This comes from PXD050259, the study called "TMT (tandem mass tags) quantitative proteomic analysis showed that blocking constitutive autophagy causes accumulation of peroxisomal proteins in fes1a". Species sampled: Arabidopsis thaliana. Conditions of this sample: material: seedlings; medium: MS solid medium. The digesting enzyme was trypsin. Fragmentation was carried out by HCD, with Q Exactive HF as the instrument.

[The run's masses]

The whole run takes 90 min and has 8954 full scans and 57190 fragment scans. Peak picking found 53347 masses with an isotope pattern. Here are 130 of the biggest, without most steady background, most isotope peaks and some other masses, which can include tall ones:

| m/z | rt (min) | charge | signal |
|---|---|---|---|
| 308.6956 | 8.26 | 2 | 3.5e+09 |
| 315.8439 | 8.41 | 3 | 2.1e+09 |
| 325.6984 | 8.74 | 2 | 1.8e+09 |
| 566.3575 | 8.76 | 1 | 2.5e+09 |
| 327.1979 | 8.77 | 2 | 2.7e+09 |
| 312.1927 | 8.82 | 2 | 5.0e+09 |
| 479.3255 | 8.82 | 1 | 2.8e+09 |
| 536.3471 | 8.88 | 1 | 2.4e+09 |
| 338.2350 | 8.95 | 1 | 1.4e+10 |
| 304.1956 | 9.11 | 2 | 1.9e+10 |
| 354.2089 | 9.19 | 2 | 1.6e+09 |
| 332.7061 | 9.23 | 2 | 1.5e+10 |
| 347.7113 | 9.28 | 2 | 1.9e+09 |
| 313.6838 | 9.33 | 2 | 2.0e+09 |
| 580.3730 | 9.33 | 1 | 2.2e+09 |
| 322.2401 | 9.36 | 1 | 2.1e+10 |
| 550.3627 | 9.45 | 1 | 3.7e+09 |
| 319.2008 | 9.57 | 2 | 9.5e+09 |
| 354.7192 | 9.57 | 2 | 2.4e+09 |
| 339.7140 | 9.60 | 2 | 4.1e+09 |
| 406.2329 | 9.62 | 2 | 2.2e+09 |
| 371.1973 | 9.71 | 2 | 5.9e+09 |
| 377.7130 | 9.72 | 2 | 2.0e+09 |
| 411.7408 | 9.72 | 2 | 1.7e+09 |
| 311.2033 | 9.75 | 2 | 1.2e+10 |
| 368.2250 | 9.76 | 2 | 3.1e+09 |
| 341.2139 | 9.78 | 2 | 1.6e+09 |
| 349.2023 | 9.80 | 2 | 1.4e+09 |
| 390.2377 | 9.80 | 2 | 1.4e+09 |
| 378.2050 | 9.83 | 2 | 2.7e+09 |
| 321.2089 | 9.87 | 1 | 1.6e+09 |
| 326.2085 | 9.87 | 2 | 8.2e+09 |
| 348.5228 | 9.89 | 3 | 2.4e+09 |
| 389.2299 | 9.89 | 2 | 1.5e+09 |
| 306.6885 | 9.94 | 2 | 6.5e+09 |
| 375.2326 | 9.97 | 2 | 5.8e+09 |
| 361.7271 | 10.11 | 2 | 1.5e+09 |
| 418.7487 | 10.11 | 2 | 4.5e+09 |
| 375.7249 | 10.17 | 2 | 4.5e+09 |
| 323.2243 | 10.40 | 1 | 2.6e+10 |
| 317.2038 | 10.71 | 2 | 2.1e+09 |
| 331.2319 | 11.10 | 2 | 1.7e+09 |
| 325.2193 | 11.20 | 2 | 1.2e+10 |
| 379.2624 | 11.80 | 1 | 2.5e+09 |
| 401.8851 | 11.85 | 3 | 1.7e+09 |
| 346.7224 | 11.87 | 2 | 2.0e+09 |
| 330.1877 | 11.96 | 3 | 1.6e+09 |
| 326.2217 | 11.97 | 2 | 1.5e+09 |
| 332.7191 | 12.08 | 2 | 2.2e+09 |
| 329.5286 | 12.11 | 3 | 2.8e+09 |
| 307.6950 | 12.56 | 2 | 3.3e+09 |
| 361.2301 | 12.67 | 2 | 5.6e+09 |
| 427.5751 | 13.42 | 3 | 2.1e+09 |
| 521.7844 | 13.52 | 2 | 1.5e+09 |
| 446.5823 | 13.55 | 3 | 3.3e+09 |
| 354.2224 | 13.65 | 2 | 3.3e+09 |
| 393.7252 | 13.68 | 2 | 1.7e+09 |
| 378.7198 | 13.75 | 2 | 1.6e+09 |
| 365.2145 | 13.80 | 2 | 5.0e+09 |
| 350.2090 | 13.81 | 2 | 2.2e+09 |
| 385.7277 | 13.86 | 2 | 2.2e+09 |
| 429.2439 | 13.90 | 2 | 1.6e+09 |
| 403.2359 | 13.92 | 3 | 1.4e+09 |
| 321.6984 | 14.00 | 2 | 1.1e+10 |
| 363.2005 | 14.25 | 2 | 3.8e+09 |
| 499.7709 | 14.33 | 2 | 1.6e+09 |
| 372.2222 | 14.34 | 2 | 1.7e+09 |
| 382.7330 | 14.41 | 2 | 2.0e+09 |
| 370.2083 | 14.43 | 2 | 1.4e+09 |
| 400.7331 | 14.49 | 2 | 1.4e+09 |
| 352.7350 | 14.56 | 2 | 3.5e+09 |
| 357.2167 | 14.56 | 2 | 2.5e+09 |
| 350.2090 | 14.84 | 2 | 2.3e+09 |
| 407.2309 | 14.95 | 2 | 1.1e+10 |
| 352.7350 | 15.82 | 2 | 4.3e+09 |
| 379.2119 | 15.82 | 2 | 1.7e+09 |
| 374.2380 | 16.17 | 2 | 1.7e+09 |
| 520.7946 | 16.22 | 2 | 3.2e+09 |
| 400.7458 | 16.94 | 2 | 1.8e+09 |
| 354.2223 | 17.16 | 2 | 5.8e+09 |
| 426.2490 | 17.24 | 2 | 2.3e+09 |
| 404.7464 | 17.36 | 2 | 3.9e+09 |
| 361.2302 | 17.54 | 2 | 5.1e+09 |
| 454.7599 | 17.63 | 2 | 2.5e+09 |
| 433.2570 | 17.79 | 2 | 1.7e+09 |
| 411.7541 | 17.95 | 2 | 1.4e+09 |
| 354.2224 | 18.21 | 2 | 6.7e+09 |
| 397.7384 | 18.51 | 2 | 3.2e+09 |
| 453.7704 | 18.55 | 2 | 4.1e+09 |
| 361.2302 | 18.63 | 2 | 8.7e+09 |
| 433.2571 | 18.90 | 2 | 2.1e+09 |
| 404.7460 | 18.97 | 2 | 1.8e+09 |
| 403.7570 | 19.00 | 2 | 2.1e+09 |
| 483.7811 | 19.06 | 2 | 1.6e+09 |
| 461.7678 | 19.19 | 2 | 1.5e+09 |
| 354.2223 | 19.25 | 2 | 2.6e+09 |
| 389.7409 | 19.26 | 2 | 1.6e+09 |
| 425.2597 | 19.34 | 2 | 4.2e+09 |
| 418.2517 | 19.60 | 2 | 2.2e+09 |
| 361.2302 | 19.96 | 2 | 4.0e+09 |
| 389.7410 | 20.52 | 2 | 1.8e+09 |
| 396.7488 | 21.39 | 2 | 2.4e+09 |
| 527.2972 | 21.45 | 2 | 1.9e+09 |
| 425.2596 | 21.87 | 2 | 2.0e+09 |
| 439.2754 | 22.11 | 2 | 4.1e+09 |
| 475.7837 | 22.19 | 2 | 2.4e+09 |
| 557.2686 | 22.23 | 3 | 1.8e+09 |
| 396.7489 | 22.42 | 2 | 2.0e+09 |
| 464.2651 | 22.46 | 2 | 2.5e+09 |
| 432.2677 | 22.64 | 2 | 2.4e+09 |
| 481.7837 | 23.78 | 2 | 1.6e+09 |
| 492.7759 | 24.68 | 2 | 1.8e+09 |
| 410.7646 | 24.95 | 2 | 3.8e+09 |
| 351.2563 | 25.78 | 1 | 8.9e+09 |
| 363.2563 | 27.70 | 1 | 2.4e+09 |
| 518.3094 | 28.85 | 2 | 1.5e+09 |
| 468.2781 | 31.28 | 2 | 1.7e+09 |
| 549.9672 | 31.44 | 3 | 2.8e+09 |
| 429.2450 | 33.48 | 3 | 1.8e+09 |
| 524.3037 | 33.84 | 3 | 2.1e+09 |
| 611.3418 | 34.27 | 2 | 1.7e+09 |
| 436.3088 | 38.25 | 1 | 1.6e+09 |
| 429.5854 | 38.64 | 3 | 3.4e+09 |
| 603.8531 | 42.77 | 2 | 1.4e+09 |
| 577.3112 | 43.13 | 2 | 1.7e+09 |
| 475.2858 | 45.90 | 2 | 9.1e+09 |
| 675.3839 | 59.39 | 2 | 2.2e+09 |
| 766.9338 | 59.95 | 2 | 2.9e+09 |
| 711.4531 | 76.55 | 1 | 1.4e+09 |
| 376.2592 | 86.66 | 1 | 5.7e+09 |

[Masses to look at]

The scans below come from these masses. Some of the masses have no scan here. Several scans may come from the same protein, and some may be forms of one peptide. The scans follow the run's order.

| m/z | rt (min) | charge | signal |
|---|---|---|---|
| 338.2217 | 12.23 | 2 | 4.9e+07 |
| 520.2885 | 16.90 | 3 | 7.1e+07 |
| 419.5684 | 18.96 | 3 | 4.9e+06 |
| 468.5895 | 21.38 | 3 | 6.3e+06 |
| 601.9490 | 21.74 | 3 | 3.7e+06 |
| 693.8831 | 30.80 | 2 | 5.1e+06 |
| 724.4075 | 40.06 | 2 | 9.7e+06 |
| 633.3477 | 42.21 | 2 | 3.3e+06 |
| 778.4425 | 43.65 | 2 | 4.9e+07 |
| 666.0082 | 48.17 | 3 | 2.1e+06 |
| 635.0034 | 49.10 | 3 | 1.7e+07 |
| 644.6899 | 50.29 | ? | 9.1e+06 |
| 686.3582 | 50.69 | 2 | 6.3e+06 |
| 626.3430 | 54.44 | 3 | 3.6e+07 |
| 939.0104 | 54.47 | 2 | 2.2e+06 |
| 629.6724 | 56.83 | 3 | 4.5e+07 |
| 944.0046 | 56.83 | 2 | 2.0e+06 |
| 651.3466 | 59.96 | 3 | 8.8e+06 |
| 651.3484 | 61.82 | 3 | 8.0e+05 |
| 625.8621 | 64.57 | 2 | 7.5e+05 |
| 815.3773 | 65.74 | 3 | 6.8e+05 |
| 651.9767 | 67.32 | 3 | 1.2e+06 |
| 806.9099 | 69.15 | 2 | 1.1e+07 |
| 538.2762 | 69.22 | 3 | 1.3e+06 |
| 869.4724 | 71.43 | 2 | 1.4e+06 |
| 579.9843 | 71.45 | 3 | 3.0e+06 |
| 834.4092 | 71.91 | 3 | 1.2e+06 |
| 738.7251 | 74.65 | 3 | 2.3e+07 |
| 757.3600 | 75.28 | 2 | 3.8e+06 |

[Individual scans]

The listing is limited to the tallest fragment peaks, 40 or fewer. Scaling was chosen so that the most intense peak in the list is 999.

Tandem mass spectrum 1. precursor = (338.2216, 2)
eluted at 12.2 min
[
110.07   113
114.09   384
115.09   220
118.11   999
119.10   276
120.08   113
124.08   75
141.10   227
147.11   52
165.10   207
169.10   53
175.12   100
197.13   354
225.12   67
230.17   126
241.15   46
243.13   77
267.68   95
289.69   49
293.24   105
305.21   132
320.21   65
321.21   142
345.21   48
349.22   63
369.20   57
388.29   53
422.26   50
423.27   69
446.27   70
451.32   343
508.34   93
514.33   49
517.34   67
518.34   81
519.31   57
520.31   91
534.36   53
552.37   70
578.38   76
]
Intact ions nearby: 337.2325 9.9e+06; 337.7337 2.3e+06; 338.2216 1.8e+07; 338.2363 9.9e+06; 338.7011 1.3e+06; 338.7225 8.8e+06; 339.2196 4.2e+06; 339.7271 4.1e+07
What each peak is: -
First choice: unassigned

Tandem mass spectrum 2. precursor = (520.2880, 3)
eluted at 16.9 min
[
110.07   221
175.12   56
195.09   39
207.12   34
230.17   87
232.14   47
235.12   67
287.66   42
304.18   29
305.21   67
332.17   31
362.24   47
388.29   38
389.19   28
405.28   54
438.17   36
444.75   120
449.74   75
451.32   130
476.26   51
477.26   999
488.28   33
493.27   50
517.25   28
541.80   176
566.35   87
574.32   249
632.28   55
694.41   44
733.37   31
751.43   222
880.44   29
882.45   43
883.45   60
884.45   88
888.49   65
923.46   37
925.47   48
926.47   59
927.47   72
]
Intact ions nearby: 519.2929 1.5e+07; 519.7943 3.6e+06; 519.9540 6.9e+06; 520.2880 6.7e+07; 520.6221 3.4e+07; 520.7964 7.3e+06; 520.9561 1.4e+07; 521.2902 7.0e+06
What each peak is: 451.32 y1, 566.35 y2, 694.41 y3, 751.43 y4, 888.49 y5, 444.75 y5++, 493.27 y6++, 541.80 y7++, 362.24 b1, 477.26 b2, 574.32 b3, 195.09 internal HG, 207.12 internal PH-CO, 235.12 internal PH, 332.17 internal PPH, 389.19 internal PPHG, 438.17 internal HGQD, 517.25 internal PPHGQ, 632.28 internal PPHGQD, 110.07 immonium H, 305.21 cleaved tag
First choice: (+304.21)-GDPPHGQDK(+304.21) (confident)
Protein: Methylenetetrahydrofolate reductase (NADH) 1 (MTHFR1, Q9SE60) (or a close relative)

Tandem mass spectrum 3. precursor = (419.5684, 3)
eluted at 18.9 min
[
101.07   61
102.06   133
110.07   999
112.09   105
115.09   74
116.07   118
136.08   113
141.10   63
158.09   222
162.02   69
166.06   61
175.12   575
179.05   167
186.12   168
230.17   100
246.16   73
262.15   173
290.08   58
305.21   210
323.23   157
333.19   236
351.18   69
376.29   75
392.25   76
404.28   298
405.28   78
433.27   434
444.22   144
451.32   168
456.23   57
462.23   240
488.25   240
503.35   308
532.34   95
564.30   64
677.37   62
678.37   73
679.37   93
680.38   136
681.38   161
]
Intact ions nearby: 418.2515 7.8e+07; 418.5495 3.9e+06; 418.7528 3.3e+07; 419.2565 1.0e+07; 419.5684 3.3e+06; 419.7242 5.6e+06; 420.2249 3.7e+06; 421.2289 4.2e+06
What each peak is: 175.12 y1, 262.15 y2, 488.25 y4, 404.28 b1, 503.35 b2, 158.09 y1-NH3, 376.29 a1, 102.06 immonium E, 110.07 immonium H, 112.09 immonium R-NH3, 305.21 cleaved tag
First choice: (+304.21)-VVHEPESR (confident)
Protein: Serine/threonine-protein kinase VPS15 (VPS15, Q9M0E5)

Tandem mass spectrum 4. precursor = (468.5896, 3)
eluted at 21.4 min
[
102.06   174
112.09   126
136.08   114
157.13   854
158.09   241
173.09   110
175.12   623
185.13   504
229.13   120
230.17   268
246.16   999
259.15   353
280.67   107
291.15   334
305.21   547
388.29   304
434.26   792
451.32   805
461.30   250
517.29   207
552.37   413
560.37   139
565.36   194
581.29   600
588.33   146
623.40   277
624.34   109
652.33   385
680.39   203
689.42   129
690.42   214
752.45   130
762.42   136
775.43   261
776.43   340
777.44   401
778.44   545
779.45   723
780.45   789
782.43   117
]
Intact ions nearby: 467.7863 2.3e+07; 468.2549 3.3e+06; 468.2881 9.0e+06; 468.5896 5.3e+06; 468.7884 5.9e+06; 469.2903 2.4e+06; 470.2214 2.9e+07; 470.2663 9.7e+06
What each peak is: 451.32 y1, 565.36 y2, 680.39 y3, 434.26 b1, 581.29 b2, 652.33 b3, 517.29 b2-CH4SO, 588.33 b3-CH4SO, 624.34 a3, 102.06 immonium E, 305.21 cleaved tag
First choice: (+304.21)-EM(+15.99)AADNK(+304.21) picked at isotope +1 (confident)
Protein: Heat shock 70 kDa protein 9, mitochondrial (HSP70-9, Q8GUM2)

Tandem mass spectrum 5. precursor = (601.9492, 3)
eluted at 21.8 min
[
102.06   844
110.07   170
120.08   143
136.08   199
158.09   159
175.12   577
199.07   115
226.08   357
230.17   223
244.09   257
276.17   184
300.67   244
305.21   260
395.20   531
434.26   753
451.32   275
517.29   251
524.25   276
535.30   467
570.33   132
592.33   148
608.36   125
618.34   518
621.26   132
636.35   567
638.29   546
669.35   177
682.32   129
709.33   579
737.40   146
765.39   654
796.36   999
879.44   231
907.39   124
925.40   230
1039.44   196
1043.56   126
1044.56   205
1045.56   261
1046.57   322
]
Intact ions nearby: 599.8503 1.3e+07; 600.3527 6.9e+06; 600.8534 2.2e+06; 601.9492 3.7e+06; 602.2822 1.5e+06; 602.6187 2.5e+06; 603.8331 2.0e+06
What each peak is: 175.12 y1, 395.20 y3, 524.25 y4, 638.29 y5, 709.33 y6, 796.36 y7, 925.40 y8, 1039.44 y9, 434.26 b1, 535.30 b2, 636.35 b3, 765.39 b4, 879.44 b5, 158.09 y1-NH3, 621.26 y5-NH3, 907.39 y8-H2O, 517.29 b2-H2O, 618.34 b3-H2O, 608.36 a3, 737.40 a4, 226.08 internal EN-H2O, 244.09 internal EN, 102.06 immonium E, 136.08 immonium Y, 305.21 cleaved tag
First choice: (+304.21)-ETTENESANEGYR (confident)
Protein: Photosystem II protein D1 (psbA, P83755)

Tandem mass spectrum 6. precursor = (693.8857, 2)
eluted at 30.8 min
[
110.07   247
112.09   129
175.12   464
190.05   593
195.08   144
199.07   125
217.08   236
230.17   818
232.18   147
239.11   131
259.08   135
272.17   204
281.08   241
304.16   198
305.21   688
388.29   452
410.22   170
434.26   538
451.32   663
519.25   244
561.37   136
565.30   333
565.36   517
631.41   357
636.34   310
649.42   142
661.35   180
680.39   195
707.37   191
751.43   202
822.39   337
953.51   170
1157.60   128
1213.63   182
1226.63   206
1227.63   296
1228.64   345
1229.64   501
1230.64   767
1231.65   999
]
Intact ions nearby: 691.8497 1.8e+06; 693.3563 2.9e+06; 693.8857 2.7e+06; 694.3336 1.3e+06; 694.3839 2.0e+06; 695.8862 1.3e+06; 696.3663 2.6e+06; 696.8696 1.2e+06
What each peak is: 451.32 y1, 565.36 y2, 680.39 y3, 751.43 y4, 953.51 y6, 434.26 b1, 565.30 b2, 636.34 b3, 707.37 b4, 822.39 b5, 305.21 cleaved tag
First choice: (+304.21)-EMAADNK(+304.21) (fairly confident)
Protein: Heat shock 70 kDa protein 9, mitochondrial (HSP70-9, Q8GUM2)

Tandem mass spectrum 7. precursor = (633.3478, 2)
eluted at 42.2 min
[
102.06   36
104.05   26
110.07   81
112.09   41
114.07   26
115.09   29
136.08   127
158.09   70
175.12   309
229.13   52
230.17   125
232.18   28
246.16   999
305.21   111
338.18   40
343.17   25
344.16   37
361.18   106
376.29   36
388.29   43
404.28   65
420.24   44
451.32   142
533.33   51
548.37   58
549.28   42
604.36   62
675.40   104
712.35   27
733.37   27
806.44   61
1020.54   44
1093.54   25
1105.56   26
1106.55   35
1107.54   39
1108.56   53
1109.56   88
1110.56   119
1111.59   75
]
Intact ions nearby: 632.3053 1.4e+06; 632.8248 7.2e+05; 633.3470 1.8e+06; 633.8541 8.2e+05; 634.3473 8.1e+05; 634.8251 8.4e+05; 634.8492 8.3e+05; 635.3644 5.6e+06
What each peak is: 175.12 y1, 246.16 y2, 361.18 y3, 733.37 y7, 404.28 b1, 533.33 b2, 604.36 b3, 675.40 b4, 806.44 b5, 1020.54 b7, 158.09 y1-NH3, 229.13 y2-NH3, 343.17 y3-H2O, 344.16 y3-NH3, 376.29 a1, 102.06 immonium E, 104.05 immonium M, 112.09 immonium R-NH3, 305.21 cleaved tag
First choice: (+304.21)-VEAAMVN(+0.98)AR (confident)
Protein: NADH dehydrogenase [ubiquinone] iron-sulfur protein 1, mitochondrial (EMB1467, Q9FGI6)

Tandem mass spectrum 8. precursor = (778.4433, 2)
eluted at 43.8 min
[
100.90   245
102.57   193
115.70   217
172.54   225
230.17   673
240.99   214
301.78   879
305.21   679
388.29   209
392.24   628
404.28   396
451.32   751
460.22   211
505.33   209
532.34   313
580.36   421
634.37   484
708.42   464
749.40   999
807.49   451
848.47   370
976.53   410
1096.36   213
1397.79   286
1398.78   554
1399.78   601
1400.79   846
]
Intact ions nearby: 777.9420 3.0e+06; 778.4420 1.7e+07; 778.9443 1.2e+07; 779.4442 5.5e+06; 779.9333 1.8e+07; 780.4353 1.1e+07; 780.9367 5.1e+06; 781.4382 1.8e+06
What each peak is: 451.32 y1, 580.36 y2, 708.42 y3, 807.49 y4, 392.24 b1, 505.33 b2, 634.37 b3, 749.40 b4, 848.47 b5, 976.53 b6, 305.21 cleaved tag
First choice: (+304.21)-SIEDVQEK(+304.21) (confident)
Protein: Methylenetetrahydrofolate reductase (NADH) 1 (MTHFR1, Q9SE60)

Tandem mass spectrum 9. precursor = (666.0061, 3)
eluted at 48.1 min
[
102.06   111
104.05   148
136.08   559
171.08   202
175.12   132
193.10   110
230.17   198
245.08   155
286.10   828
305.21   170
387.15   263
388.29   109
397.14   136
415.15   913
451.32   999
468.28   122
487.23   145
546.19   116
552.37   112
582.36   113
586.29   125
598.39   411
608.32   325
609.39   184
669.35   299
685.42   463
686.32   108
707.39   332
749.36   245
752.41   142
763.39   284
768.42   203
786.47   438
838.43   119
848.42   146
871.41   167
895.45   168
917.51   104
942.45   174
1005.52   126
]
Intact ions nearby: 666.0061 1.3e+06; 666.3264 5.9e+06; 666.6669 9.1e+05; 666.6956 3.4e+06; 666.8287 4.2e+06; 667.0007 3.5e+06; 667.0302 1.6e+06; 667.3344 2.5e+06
What each peak is: 175.12 y1, 686.32 y6, 669.35 b4, 768.42 b5, 102.06 immonium E, 136.08 immonium Y, 305.21 cleaved tag
First choice: (+304.21)-GSYGVVASAVDSHTGER (fairly confident)
Protein: Mitogen-activated protein kinase 8 (MPK8, Q9LM33)

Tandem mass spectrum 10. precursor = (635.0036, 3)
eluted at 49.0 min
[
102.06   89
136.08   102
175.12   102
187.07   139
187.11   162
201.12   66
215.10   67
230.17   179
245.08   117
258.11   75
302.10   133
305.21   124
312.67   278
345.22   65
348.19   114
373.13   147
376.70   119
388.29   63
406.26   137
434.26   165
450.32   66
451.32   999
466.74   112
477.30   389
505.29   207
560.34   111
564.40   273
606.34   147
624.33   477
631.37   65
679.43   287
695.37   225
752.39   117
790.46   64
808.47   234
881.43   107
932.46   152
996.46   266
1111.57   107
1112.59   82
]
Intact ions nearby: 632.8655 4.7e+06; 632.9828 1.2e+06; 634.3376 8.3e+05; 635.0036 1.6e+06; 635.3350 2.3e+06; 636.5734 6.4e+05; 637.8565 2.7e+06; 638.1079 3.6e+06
What each peak is: 451.32 y1, 564.40 y2, 679.43 y3, 808.47 y4, 406.26 b1, 477.30 b2, 624.33 b3, 695.37 b4, 752.39 b5, 881.43 b6, 996.46 b7, 790.46 y4-H2O, 560.34 b3-CH4SO, 631.37 b4-CH4SO, 932.46 b7-CH4SO, 187.07 internal GE, 187.11 internal DV-CO, 215.10 internal DV, 245.08 internal ED, 258.11 internal AGE, 302.10 internal GED, 373.13 internal AGED, 102.06 immonium E, 305.21 cleaved tag
First choice: (+304.21)-TAM(+15.99)AGEDVEDIK(+304.21) (confident)
Protein: Heat shock 70 kDa protein 9, mitochondrial (HSP70-9, Q8GUM2)

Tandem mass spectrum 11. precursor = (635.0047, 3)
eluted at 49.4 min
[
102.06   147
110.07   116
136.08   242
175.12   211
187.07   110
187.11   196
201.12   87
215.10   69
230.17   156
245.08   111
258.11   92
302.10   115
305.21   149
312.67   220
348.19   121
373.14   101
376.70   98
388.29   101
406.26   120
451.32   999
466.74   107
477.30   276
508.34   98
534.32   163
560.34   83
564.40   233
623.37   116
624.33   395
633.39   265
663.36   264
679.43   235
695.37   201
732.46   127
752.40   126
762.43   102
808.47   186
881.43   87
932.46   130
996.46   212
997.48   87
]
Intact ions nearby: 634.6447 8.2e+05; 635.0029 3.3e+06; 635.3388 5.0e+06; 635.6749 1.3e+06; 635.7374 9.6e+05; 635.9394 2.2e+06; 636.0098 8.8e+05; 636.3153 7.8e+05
The same precursor as scan 10 and at about the same time. Recurring here: scan 10's b4, b5, b6, b7, y1, y2, y3 and y4.
What each peak is: 451.32 y1, 564.40 y2, 679.43 y3, 808.47 y4, 406.26 b1, 477.30 b2, 624.33 b3, 695.37 b4, 752.40 b5, 881.43 b6, 996.46 b7, 560.34 b3-CH4SO, 932.46 b7-CH4SO, 187.07 internal GE, 187.11 internal DV-CO, 215.10 internal DV, 245.08 internal ED, 258.11 internal AGE, 302.10 internal GED, 373.14 internal AGED, 102.06 immonium E, 305.21 cleaved tag
First choice: (+304.21)-TAM(+15.99)AGEDVEDIK(+304.21) (confident)
Protein: Heat shock 70 kDa protein 9, mitochondrial (HSP70-9, Q8GUM2)

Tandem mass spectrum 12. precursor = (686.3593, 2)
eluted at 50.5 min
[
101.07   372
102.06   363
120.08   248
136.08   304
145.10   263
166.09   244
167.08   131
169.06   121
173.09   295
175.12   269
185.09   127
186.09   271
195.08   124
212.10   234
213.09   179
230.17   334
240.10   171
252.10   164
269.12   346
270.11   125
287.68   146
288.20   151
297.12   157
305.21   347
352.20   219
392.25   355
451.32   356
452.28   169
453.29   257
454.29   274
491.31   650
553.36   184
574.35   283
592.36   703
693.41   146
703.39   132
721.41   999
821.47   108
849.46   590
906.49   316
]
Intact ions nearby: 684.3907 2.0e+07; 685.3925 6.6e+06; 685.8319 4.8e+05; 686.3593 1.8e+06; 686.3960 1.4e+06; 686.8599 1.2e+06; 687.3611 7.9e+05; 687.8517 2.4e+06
What each peak is: 166.09 y1, 392.25 b1, 491.31 b2, 592.36 b3, 721.41 b4, 849.46 b5, 906.49 b6, 574.35 b3-H2O, 703.39 b4-H2O, 693.41 a4, 821.47 a5, 145.10 internal TA-CO, 173.09 internal TA, 186.09 internal QG, 101.07 immonium Q, 102.06 immonium E, 120.08 immonium F, 305.21 cleaved tag
First choice: (+304.21)-SVTEQGQTAF (confident)
Protein: Methylenetetrahydrofolate reductase (NADH) 1 (MTHFR1, Q9SE60)

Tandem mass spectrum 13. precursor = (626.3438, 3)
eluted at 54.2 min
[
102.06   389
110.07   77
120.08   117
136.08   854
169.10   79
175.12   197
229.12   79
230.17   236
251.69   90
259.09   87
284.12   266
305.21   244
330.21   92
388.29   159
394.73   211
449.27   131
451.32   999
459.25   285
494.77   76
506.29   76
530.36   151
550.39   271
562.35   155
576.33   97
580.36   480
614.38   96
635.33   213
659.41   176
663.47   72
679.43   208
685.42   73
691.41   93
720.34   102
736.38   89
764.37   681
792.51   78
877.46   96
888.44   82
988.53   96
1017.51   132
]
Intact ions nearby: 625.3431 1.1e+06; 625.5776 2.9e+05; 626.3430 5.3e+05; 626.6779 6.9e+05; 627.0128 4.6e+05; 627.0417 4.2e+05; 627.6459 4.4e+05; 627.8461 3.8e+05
What each peak is: 451.32 y1, 580.36 y2, 679.43 y3, 449.27 b2, 506.29 b3, 635.33 b4, 764.37 b5, 877.46 b6, 562.35 y2-H2O, 1017.51 b8-H2O, 736.38 a5, 229.12 internal VE, 259.09 internal EE, 102.06 immonium E, 136.08 immonium Y, 305.21 cleaved tag
First choice: (+304.21)-GSGEEIGTYVEK(+304.21) (confident)
Protein: NADH dehydrogenase [ubiquinone] iron-sulfur protein 1, mitochondrial (EMB1467, Q9FGI6)

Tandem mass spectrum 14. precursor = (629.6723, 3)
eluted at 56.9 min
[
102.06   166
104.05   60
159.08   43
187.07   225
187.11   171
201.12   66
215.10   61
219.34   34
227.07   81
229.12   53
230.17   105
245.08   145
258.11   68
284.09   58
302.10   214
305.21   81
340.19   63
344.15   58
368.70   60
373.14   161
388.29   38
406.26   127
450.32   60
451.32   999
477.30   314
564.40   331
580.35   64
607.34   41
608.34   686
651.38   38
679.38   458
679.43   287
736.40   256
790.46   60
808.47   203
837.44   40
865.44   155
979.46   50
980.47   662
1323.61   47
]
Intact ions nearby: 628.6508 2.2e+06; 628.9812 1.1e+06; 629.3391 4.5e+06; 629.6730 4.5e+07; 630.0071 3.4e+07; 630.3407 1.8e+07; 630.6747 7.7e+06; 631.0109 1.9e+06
Compared with scan 10, the neutral mass is about 15.99 Da lighter. Recurring here: that scan's b1, b2, y1, y2, y3 and y4. Moved by the same mass: that scan's b3 to 608.34, b4 to 679.38, b5 to 736.40, b6 to 865.44, b7 to 980.47.
What each peak is: 451.32 y1, 564.40 y2, 679.43 y3, 808.47 y4, 406.26 b1, 477.30 b2, 608.34 b3, 679.38 b4, 736.40 b5, 865.44 b6, 980.47 b7, 1323.61 b10, 790.46 y4-H2O, 580.35 a3, 651.38 a4, 837.44 a6, 159.08 internal GE-CO, 187.07 internal GE, 187.11 internal DV-CO, 201.12 internal VE-CO, 215.10 internal DV, 227.07 internal ED-H2O, 229.12 internal VE, 245.08 internal ED, 258.11 internal AGE, 284.09 internal GED-H2O, 302.10 internal GED, 344.15 internal EDV, 373.14 internal AGED, 102.06 immonium E, 104.05 immonium M, 305.21 cleaved tag
First choice: (+304.21)-TAMAGEDVEDIK(+304.21) (confident)
Protein: Heat shock 70 kDa protein 9, mitochondrial (HSP70-9, Q8GUM2)

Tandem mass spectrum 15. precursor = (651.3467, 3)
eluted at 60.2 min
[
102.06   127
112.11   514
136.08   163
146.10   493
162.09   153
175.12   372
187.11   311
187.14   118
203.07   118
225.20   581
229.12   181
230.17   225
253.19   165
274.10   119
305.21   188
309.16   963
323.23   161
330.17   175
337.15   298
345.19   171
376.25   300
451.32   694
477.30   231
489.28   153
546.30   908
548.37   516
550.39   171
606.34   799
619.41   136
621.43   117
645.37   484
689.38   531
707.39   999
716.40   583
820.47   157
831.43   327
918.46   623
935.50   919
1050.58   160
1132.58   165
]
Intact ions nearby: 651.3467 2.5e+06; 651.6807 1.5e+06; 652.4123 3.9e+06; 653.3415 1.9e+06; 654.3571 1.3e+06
What each peak is: 175.12 y1, 489.28 y4, 546.30 y5, 645.37 y6, 716.40 y7, 831.43 y8, 918.46 y9, 376.25 b1, 477.30 b2, 606.34 b3, 707.39 b4, 820.47 b5, 935.50 b6, 689.38 b4-H2O, 187.11 internal VS, 203.07 internal SD, 229.12 internal ID, 274.10 internal SDA, 330.17 internal TID, 102.06 immonium E, 305.21 cleaved tag
First choice: (+304.21)-ATETIDVSDAVGSNIR (confident)
Protein: NADH dehydrogenase [ubiquinone] iron-sulfur protein 1, mitochondrial (EMB1467, Q9FGI6)

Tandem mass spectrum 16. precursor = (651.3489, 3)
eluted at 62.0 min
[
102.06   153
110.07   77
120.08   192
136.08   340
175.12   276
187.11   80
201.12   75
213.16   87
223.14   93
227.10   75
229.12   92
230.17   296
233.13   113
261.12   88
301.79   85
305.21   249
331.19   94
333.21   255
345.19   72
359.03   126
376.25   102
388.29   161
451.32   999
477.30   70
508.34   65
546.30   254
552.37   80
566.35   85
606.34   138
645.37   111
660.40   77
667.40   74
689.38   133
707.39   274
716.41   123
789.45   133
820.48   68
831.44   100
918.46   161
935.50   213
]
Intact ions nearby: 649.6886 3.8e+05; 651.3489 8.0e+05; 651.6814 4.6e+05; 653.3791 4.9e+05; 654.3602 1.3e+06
Same precursor as scan 15, but 2 min later. The peaks in common include scan 15's b5, b6, y1, y5, y6, y7, y8 and y9.
What each peak is: 175.12 y1, 546.30 y5, 645.37 y6, 716.41 y7, 831.44 y8, 918.46 y9, 376.25 b1, 477.30 b2, 606.34 b3, 707.39 b4, 820.48 b5, 935.50 b6, 689.38 b4-H2O, 102.06 immonium E, 305.21 cleaved tag
First choice: (+304.21)-ATETIDVSDAVGSNIR (confident)
Protein: NADH dehydrogenase [ubiquinone] iron-sulfur protein 1, mitochondrial (EMB1467, Q9FGI6)

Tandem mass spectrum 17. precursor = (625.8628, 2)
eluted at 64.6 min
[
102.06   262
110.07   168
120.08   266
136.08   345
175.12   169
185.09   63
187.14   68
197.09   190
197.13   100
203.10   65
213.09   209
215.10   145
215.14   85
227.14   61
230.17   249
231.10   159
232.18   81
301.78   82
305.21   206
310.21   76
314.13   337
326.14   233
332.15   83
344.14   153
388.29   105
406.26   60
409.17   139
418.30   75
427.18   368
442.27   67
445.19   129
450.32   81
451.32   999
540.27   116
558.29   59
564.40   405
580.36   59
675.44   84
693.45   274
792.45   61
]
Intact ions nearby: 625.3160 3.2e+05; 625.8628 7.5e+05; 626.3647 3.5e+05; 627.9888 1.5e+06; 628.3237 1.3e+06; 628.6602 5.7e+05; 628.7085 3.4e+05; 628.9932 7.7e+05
What each peak is: 451.32 y1, 564.40 y2, 693.45 y3, 215.10 b2, 344.14 b3, 445.19 b4, 675.44 y3-H2O, 197.09 b2-H2O, 326.14 b3-H2O, 427.18 b4-H2O, 540.27 b5-H2O, 187.14 internal TL-CO, 197.13 internal TL-H2O, 203.10 internal TE-CO, 213.09 internal TE-H2O, 215.14 internal TL, 231.10 internal TE, 314.13 internal TET-H2O, 332.15 internal TET, 102.06 immonium E, 305.21 cleaved tag
First choice: (+42.01)-ATETLELK(+304.21) (confident)
Protein: DEK domain-containing chromatin-associated protein 1 (DEK1, Q9SMM8)

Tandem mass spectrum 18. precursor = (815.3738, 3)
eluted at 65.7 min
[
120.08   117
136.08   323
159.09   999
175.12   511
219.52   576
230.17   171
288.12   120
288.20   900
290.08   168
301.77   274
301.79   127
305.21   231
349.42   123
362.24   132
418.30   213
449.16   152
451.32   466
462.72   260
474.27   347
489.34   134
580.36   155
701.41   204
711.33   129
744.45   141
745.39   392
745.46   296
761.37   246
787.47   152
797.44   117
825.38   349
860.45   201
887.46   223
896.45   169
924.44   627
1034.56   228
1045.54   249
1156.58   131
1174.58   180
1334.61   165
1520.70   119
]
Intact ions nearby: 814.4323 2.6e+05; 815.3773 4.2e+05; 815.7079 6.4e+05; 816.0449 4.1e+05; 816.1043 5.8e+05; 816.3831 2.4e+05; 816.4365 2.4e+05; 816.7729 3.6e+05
What each peak is: 175.12 y1, 288.20 y2, 474.27 y4, 745.39 y7, 887.46 y9, 1045.54 y11, 1174.58 y12, 1334.61 y13, 1520.70 y14, 711.33 b4, 825.38 b5, 924.44 b6, 761.37 b5-CH4SO, 860.45 b6-CH4SO, 896.45 a6, 288.12 internal EGT, 290.08 internal C(+57.02)E, 159.09 immonium W, 305.21 cleaved tag
First choice: (+304.21)-M(+15.99)GSDNVWC(+57.02)EGTAAGVDADLR (confident)
Protein: NADH dehydrogenase [ubiquinone] iron-sulfur protein 1, mitochondrial (EMB1467, Q9FGI6)

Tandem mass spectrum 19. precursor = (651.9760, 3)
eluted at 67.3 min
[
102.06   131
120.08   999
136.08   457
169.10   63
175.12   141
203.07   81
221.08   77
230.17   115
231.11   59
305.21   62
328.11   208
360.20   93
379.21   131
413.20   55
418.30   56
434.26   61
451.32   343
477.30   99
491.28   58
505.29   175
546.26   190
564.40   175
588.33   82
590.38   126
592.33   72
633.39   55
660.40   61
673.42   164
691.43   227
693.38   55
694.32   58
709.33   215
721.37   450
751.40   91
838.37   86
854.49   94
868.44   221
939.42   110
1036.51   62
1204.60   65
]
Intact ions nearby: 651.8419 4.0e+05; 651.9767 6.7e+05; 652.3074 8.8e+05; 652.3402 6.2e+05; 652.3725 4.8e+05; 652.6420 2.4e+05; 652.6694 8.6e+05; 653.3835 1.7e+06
What each peak is: 175.12 y1, 360.20 y3, 546.26 y5, 709.33 y6, 838.37 y7, 939.42 y8, 491.28 b2, 592.33 b3, 721.37 b4, 868.44 b5, 693.38 a4, 102.06 immonium E, 120.08 immonium F, 136.08 immonium Y, 305.21 cleaved tag
First choice: (+304.21)-GETEFFTEYGEANR (confident)
Protein: Mitogen-activated protein kinase 8 (MPK8, Q9LM33)

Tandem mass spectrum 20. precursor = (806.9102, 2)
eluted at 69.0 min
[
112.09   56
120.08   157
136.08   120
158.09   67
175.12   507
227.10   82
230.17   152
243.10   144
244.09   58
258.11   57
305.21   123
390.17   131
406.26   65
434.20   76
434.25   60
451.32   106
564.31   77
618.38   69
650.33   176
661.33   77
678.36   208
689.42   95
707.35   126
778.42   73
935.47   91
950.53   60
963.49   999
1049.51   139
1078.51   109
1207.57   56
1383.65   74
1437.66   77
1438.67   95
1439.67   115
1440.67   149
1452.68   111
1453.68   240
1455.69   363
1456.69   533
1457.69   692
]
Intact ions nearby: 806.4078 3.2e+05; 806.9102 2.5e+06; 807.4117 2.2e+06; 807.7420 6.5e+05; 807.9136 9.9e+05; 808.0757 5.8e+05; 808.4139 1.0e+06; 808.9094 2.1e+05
What each peak is: 175.12 y1, 564.31 y4, 678.36 y5, 963.49 y8, 1078.51 y9, 1207.57 y10, 406.26 b1, 650.33 b3, 707.35 b4, 935.47 b6, 1049.51 b7, 158.09 y1-NH3, 434.20 y3-NH3, 661.33 y5-NH3, 244.09 internal EN, 112.09 immonium R-NH3, 120.08 immonium F, 305.21 cleaved tag
First choice: (+304.21)-TEDGVENLFER (confident)
Protein: Methylenetetrahydrofolate reductase (NADH) 1 (MTHFR1, Q9SE60)

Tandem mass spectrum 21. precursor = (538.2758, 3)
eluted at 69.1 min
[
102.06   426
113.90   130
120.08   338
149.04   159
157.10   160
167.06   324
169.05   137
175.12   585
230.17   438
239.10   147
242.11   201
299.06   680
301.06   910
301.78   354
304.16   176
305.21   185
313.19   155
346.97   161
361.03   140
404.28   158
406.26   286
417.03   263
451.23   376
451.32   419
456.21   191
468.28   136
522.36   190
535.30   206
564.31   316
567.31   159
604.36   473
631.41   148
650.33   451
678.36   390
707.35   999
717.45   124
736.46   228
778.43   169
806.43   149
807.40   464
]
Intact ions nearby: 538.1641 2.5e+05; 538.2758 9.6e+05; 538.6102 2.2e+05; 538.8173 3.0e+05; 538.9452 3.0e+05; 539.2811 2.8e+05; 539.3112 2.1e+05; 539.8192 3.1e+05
Same neutral mass as scan 20, at another charge and at about the same time. Recurring here: that scan's b1, b3, b4, y1, y4 and y5.
What each peak is: 175.12 y1, 304.16 y2, 451.23 y3, 564.31 y4, 678.36 y5, 807.40 y6, 406.26 b1, 535.30 b2, 650.33 b3, 707.35 b4, 102.06 immonium E, 120.08 immonium F, 305.21 cleaved tag
First choice: (+304.21)-TEDGVENLFER (confident)
Protein: Methylenetetrahydrofolate reductase (NADH) 1 (MTHFR1, Q9SE60)

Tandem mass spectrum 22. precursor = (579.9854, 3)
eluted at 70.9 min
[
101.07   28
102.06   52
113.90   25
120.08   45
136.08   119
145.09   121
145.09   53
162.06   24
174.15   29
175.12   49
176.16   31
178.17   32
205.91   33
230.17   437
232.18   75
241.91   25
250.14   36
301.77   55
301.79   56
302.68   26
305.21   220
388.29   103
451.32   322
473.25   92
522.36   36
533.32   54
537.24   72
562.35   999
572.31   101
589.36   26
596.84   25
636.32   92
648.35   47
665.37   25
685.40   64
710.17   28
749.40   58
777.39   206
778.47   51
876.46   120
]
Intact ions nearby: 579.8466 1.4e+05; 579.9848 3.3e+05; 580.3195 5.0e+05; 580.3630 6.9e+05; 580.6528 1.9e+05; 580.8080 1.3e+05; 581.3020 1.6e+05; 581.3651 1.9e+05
What each peak is: 175.12 y1, 537.24 y5, 636.32 y6, 749.40 y7, 533.32 b2, 648.35 b3, 777.39 b4, 876.46 b5, 473.25 y5-CH4SO, 572.31 y6-CH4SO, 685.40 y7-CH4SO, 102.06 immonium E, 305.21 cleaved tag
First choice: (+304.21)-EVDEVLLVGGM(+15.99)TR (confident)
Protein: Heat shock 70 kDa protein 9, mitochondrial (HSP70-9, Q8GUM2) (or a close relative)

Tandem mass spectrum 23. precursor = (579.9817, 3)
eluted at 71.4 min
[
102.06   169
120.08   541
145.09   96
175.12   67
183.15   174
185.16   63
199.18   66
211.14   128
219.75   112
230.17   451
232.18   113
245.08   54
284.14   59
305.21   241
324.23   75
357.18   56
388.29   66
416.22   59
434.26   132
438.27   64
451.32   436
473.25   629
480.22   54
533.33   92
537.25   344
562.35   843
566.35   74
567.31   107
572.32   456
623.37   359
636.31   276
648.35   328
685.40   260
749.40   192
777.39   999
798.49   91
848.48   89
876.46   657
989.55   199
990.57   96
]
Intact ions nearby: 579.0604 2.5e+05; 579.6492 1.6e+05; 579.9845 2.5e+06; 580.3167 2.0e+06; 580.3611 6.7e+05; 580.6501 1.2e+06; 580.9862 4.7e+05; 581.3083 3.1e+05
Same precursor as scan 22. The peaks in common include scan 22's b2, b3, b4, b5, y1, y5, y6 and y7.
What each peak is: 175.12 y1, 480.22 y4, 537.25 y5, 636.31 y6, 749.40 y7, 434.26 b1, 533.33 b2, 648.35 b3, 777.39 b4, 876.46 b5, 989.55 b6, 416.22 y4-CH4SO, 473.25 y5-CH4SO, 572.32 y6-CH4SO, 685.40 y7-CH4SO, 102.06 immonium E, 305.21 cleaved tag
First choice: (+304.21)-EVDEVLLVGGM(+15.99)TR (confident)
Protein: Heat shock 70 kDa protein 9, mitochondrial (HSP70-9, Q8GUM2) (or a close relative)

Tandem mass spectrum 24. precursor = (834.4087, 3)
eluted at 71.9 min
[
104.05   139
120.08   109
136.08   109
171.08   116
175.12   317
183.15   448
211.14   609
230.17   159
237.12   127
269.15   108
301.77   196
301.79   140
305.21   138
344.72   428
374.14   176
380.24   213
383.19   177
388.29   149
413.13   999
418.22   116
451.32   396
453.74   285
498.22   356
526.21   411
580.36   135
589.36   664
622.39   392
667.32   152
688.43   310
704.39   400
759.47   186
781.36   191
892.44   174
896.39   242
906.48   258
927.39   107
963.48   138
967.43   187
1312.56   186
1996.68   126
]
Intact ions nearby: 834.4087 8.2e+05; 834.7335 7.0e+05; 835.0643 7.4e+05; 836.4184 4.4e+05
What each peak is: 175.12 y1, 667.32 y7, 781.36 y8, 896.39 y9, 967.43 y10, 589.36 b4, 688.43 b5, 759.47 b6, 136.08 immonium Y, 305.21 cleaved tag
First choice: (+304.21)-AAAAVASTLESEEADNGGGYSAR (fairly confident)
Protein: Mitogen-activated protein kinase 8 (MPK8, Q9LM33)

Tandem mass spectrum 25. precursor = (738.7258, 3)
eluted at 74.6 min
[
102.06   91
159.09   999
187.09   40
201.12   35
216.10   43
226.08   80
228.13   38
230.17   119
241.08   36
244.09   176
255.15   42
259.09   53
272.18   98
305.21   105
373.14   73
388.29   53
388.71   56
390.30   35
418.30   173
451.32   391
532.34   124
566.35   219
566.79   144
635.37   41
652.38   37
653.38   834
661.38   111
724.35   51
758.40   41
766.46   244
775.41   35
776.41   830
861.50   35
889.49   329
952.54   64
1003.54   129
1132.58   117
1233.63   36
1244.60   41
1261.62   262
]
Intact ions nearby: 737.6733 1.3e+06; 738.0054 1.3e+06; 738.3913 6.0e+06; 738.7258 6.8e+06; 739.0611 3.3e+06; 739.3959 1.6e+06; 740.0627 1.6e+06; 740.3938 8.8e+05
What each peak is: 451.32 y1, 566.35 y2, 653.38 y3, 766.46 y4, 952.54 y5, 418.30 b1, 532.34 b2, 661.38 b3, 776.41 b4, 889.49 b5, 1003.54 b6, 1132.58 b7, 1261.62 b8, 635.37 y3-H2O, 758.40 b4-H2O, 1244.60 b8-NH3, 390.30 a1, 861.50 a5, 1233.63 a8, 201.12 internal IS, 216.10 internal NE-CO, 226.08 internal NE-H2O, 228.13 internal IN, 241.08 internal EE-H2O, 244.09 internal NE, 259.09 internal EE, 373.14 internal NEE, 102.06 immonium E, 159.09 immonium W, 305.21 cleaved tag
First choice: (+304.21)-LNEDINEEWISDK(+304.21) picked at isotope +1 (confident)
Protein: NADH dehydrogenase [ubiquinone] iron-sulfur protein 1, mitochondrial (EMB1467, Q9FGI6)

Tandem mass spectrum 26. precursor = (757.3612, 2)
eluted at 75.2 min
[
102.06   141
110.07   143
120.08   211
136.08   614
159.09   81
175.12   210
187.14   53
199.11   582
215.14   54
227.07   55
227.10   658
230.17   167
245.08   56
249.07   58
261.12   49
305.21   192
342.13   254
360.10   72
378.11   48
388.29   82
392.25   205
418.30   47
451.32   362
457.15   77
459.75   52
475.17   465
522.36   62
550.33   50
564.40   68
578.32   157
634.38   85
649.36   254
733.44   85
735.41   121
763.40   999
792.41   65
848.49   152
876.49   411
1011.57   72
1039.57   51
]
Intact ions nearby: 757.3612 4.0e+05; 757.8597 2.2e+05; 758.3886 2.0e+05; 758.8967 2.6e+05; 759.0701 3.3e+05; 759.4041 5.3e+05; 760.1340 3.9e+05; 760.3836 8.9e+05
What each peak is: 249.07 y2, 378.11 y3, 475.17 y4, 392.25 b1, 578.32 b2, 649.36 b3, 763.40 b4, 876.49 b5, 360.10 y3-H2O, 457.15 y4-H2O, 550.33 a2, 735.41 a4, 848.49 a5, 199.11 internal PE-CO, 227.07 internal ED-H2O, 227.10 internal PE, 245.08 internal ED, 261.12 internal YP, 342.13 internal PED, 102.06 immonium E, 136.08 immonium Y, 159.09 immonium W, 305.21 cleaved tag
First choice: (+304.21)-SWANLYPEDD (confident)
Protein: Methylenetetrahydrofolate reductase (NADH) 1 (MTHFR1, Q9SE60)

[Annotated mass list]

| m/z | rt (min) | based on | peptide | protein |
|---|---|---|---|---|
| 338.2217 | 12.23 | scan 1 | no label | - |
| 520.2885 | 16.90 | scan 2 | (+304.21)-GDPPHGQDK(+304.21) | MTHFR1 (or a close relative) |
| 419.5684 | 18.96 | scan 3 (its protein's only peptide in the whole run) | (+304.21)-VVHEPESR | VPS15 (rests on one peptide) |
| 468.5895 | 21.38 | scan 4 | (+304.21)-EM(+15.99)AADNK(+304.21) picked at isotope +1 | HSP70-9 |
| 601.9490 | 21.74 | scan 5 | (+304.21)-ETTENESANEGYR | psbA |
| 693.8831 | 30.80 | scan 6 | (+304.21)-EMAADNK(+304.21) | HSP70-9 |
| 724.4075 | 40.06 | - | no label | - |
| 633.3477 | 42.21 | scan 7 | (+304.21)-VEAAMVN(+0.98)AR | EMB1467 |
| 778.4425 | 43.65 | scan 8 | (+304.21)-SIEDVQEK(+304.21) | MTHFR1 |
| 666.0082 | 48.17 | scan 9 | (+304.21)-GSYGVVASAVDSHTGER | MPK8 |
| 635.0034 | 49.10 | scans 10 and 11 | (+304.21)-TAM(+15.99)AGEDVEDIK(+304.21) | HSP70-9 |
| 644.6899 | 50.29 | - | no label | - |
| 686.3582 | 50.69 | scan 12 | (+304.21)-SVTEQGQTAF | MTHFR1 |
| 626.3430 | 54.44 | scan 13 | (+304.21)-GSGEEIGTYVEK(+304.21) | EMB1467 |
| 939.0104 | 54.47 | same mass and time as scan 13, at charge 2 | (+304.21)-GSGEEIGTYVEK(+304.21) | EMB1467 |
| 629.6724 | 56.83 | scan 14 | (+304.21)-TAMAGEDVEDIK(+304.21) | HSP70-9 |
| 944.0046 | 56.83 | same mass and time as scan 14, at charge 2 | (+304.21)-TAMAGEDVEDIK(+304.21) | HSP70-9 |
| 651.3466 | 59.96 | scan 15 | (+304.21)-ATETIDVSDAVGSNIR | EMB1467 |
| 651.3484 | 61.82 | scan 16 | (+304.21)-ATETIDVSDAVGSNIR | EMB1467 |
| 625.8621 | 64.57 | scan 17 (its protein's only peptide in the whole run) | (+42.01)-ATETLELK(+304.21) | DEK1 (rests on one peptide) |
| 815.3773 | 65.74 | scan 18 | (+304.21)-M(+15.99)GSDNVWC(+57.02)EGTAAGVDADLR | EMB1467 |
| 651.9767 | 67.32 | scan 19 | (+304.21)-GETEFFTEYGEANR | MPK8 |
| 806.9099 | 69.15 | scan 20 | (+304.21)-TEDGVENLFER | MTHFR1 |
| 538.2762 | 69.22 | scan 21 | (+304.21)-TEDGVENLFER | MTHFR1 |
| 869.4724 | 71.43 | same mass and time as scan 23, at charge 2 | (+304.21)-EVDEVLLVGGM(+15.99)TR | HSP70-9 (or a close relative) |
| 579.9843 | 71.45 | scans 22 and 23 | (+304.21)-EVDEVLLVGGM(+15.99)TR | HSP70-9 (or a close relative) |
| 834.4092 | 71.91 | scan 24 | (+304.21)-AAAAVASTLESEEADNGGGYSAR | MPK8 |
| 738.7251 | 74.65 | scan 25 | (+304.21)-LNEDINEEWISDK(+304.21) picked at isotope +1 | EMB1467 |
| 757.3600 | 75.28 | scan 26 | (+304.21)-SWANLYPEDD | MTHFR1 |

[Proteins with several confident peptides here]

- Scans 2, 8, 12, 20, 21 and 26: 5 peptides of Methylenetetrahydrofolate reductase (NADH) 1 (MTHFR1, Q9SE60). These scans cover residues 9-18, 27-37, 112-120, 390-397 and 550-559 of its 592 residues. 1 of the peptides could also come from a close relative.
- Scans 4, 6, 10, 11, 14, 22 and 23: 3 peptides of Heat shock 70 kDa protein 9, mitochondrial (HSP70-9, Q8GUM2). These scans cover residues 377-389, 490-496 and 618-629 of its 682 residues. 1 of the peptides could also come from a close relative.
- Scans 7, 13, 15, 16, 18 and 25: 5 peptides of NADH dehydrogenase [ubiquinone] iron-sulfur protein 1, mitochondrial (EMB1467, Q9FGI6). These scans cover residues 243-254, 289-304, 319-331, 403-422 and 449-457 of its 748 residues.
- Scans 9, 19 and 24: 3 peptides of Mitogen-activated protein kinase 8 (MPK8, Q9LM33). These scans cover residues 90-103, 113-129 and 519-541 of its 589 residues.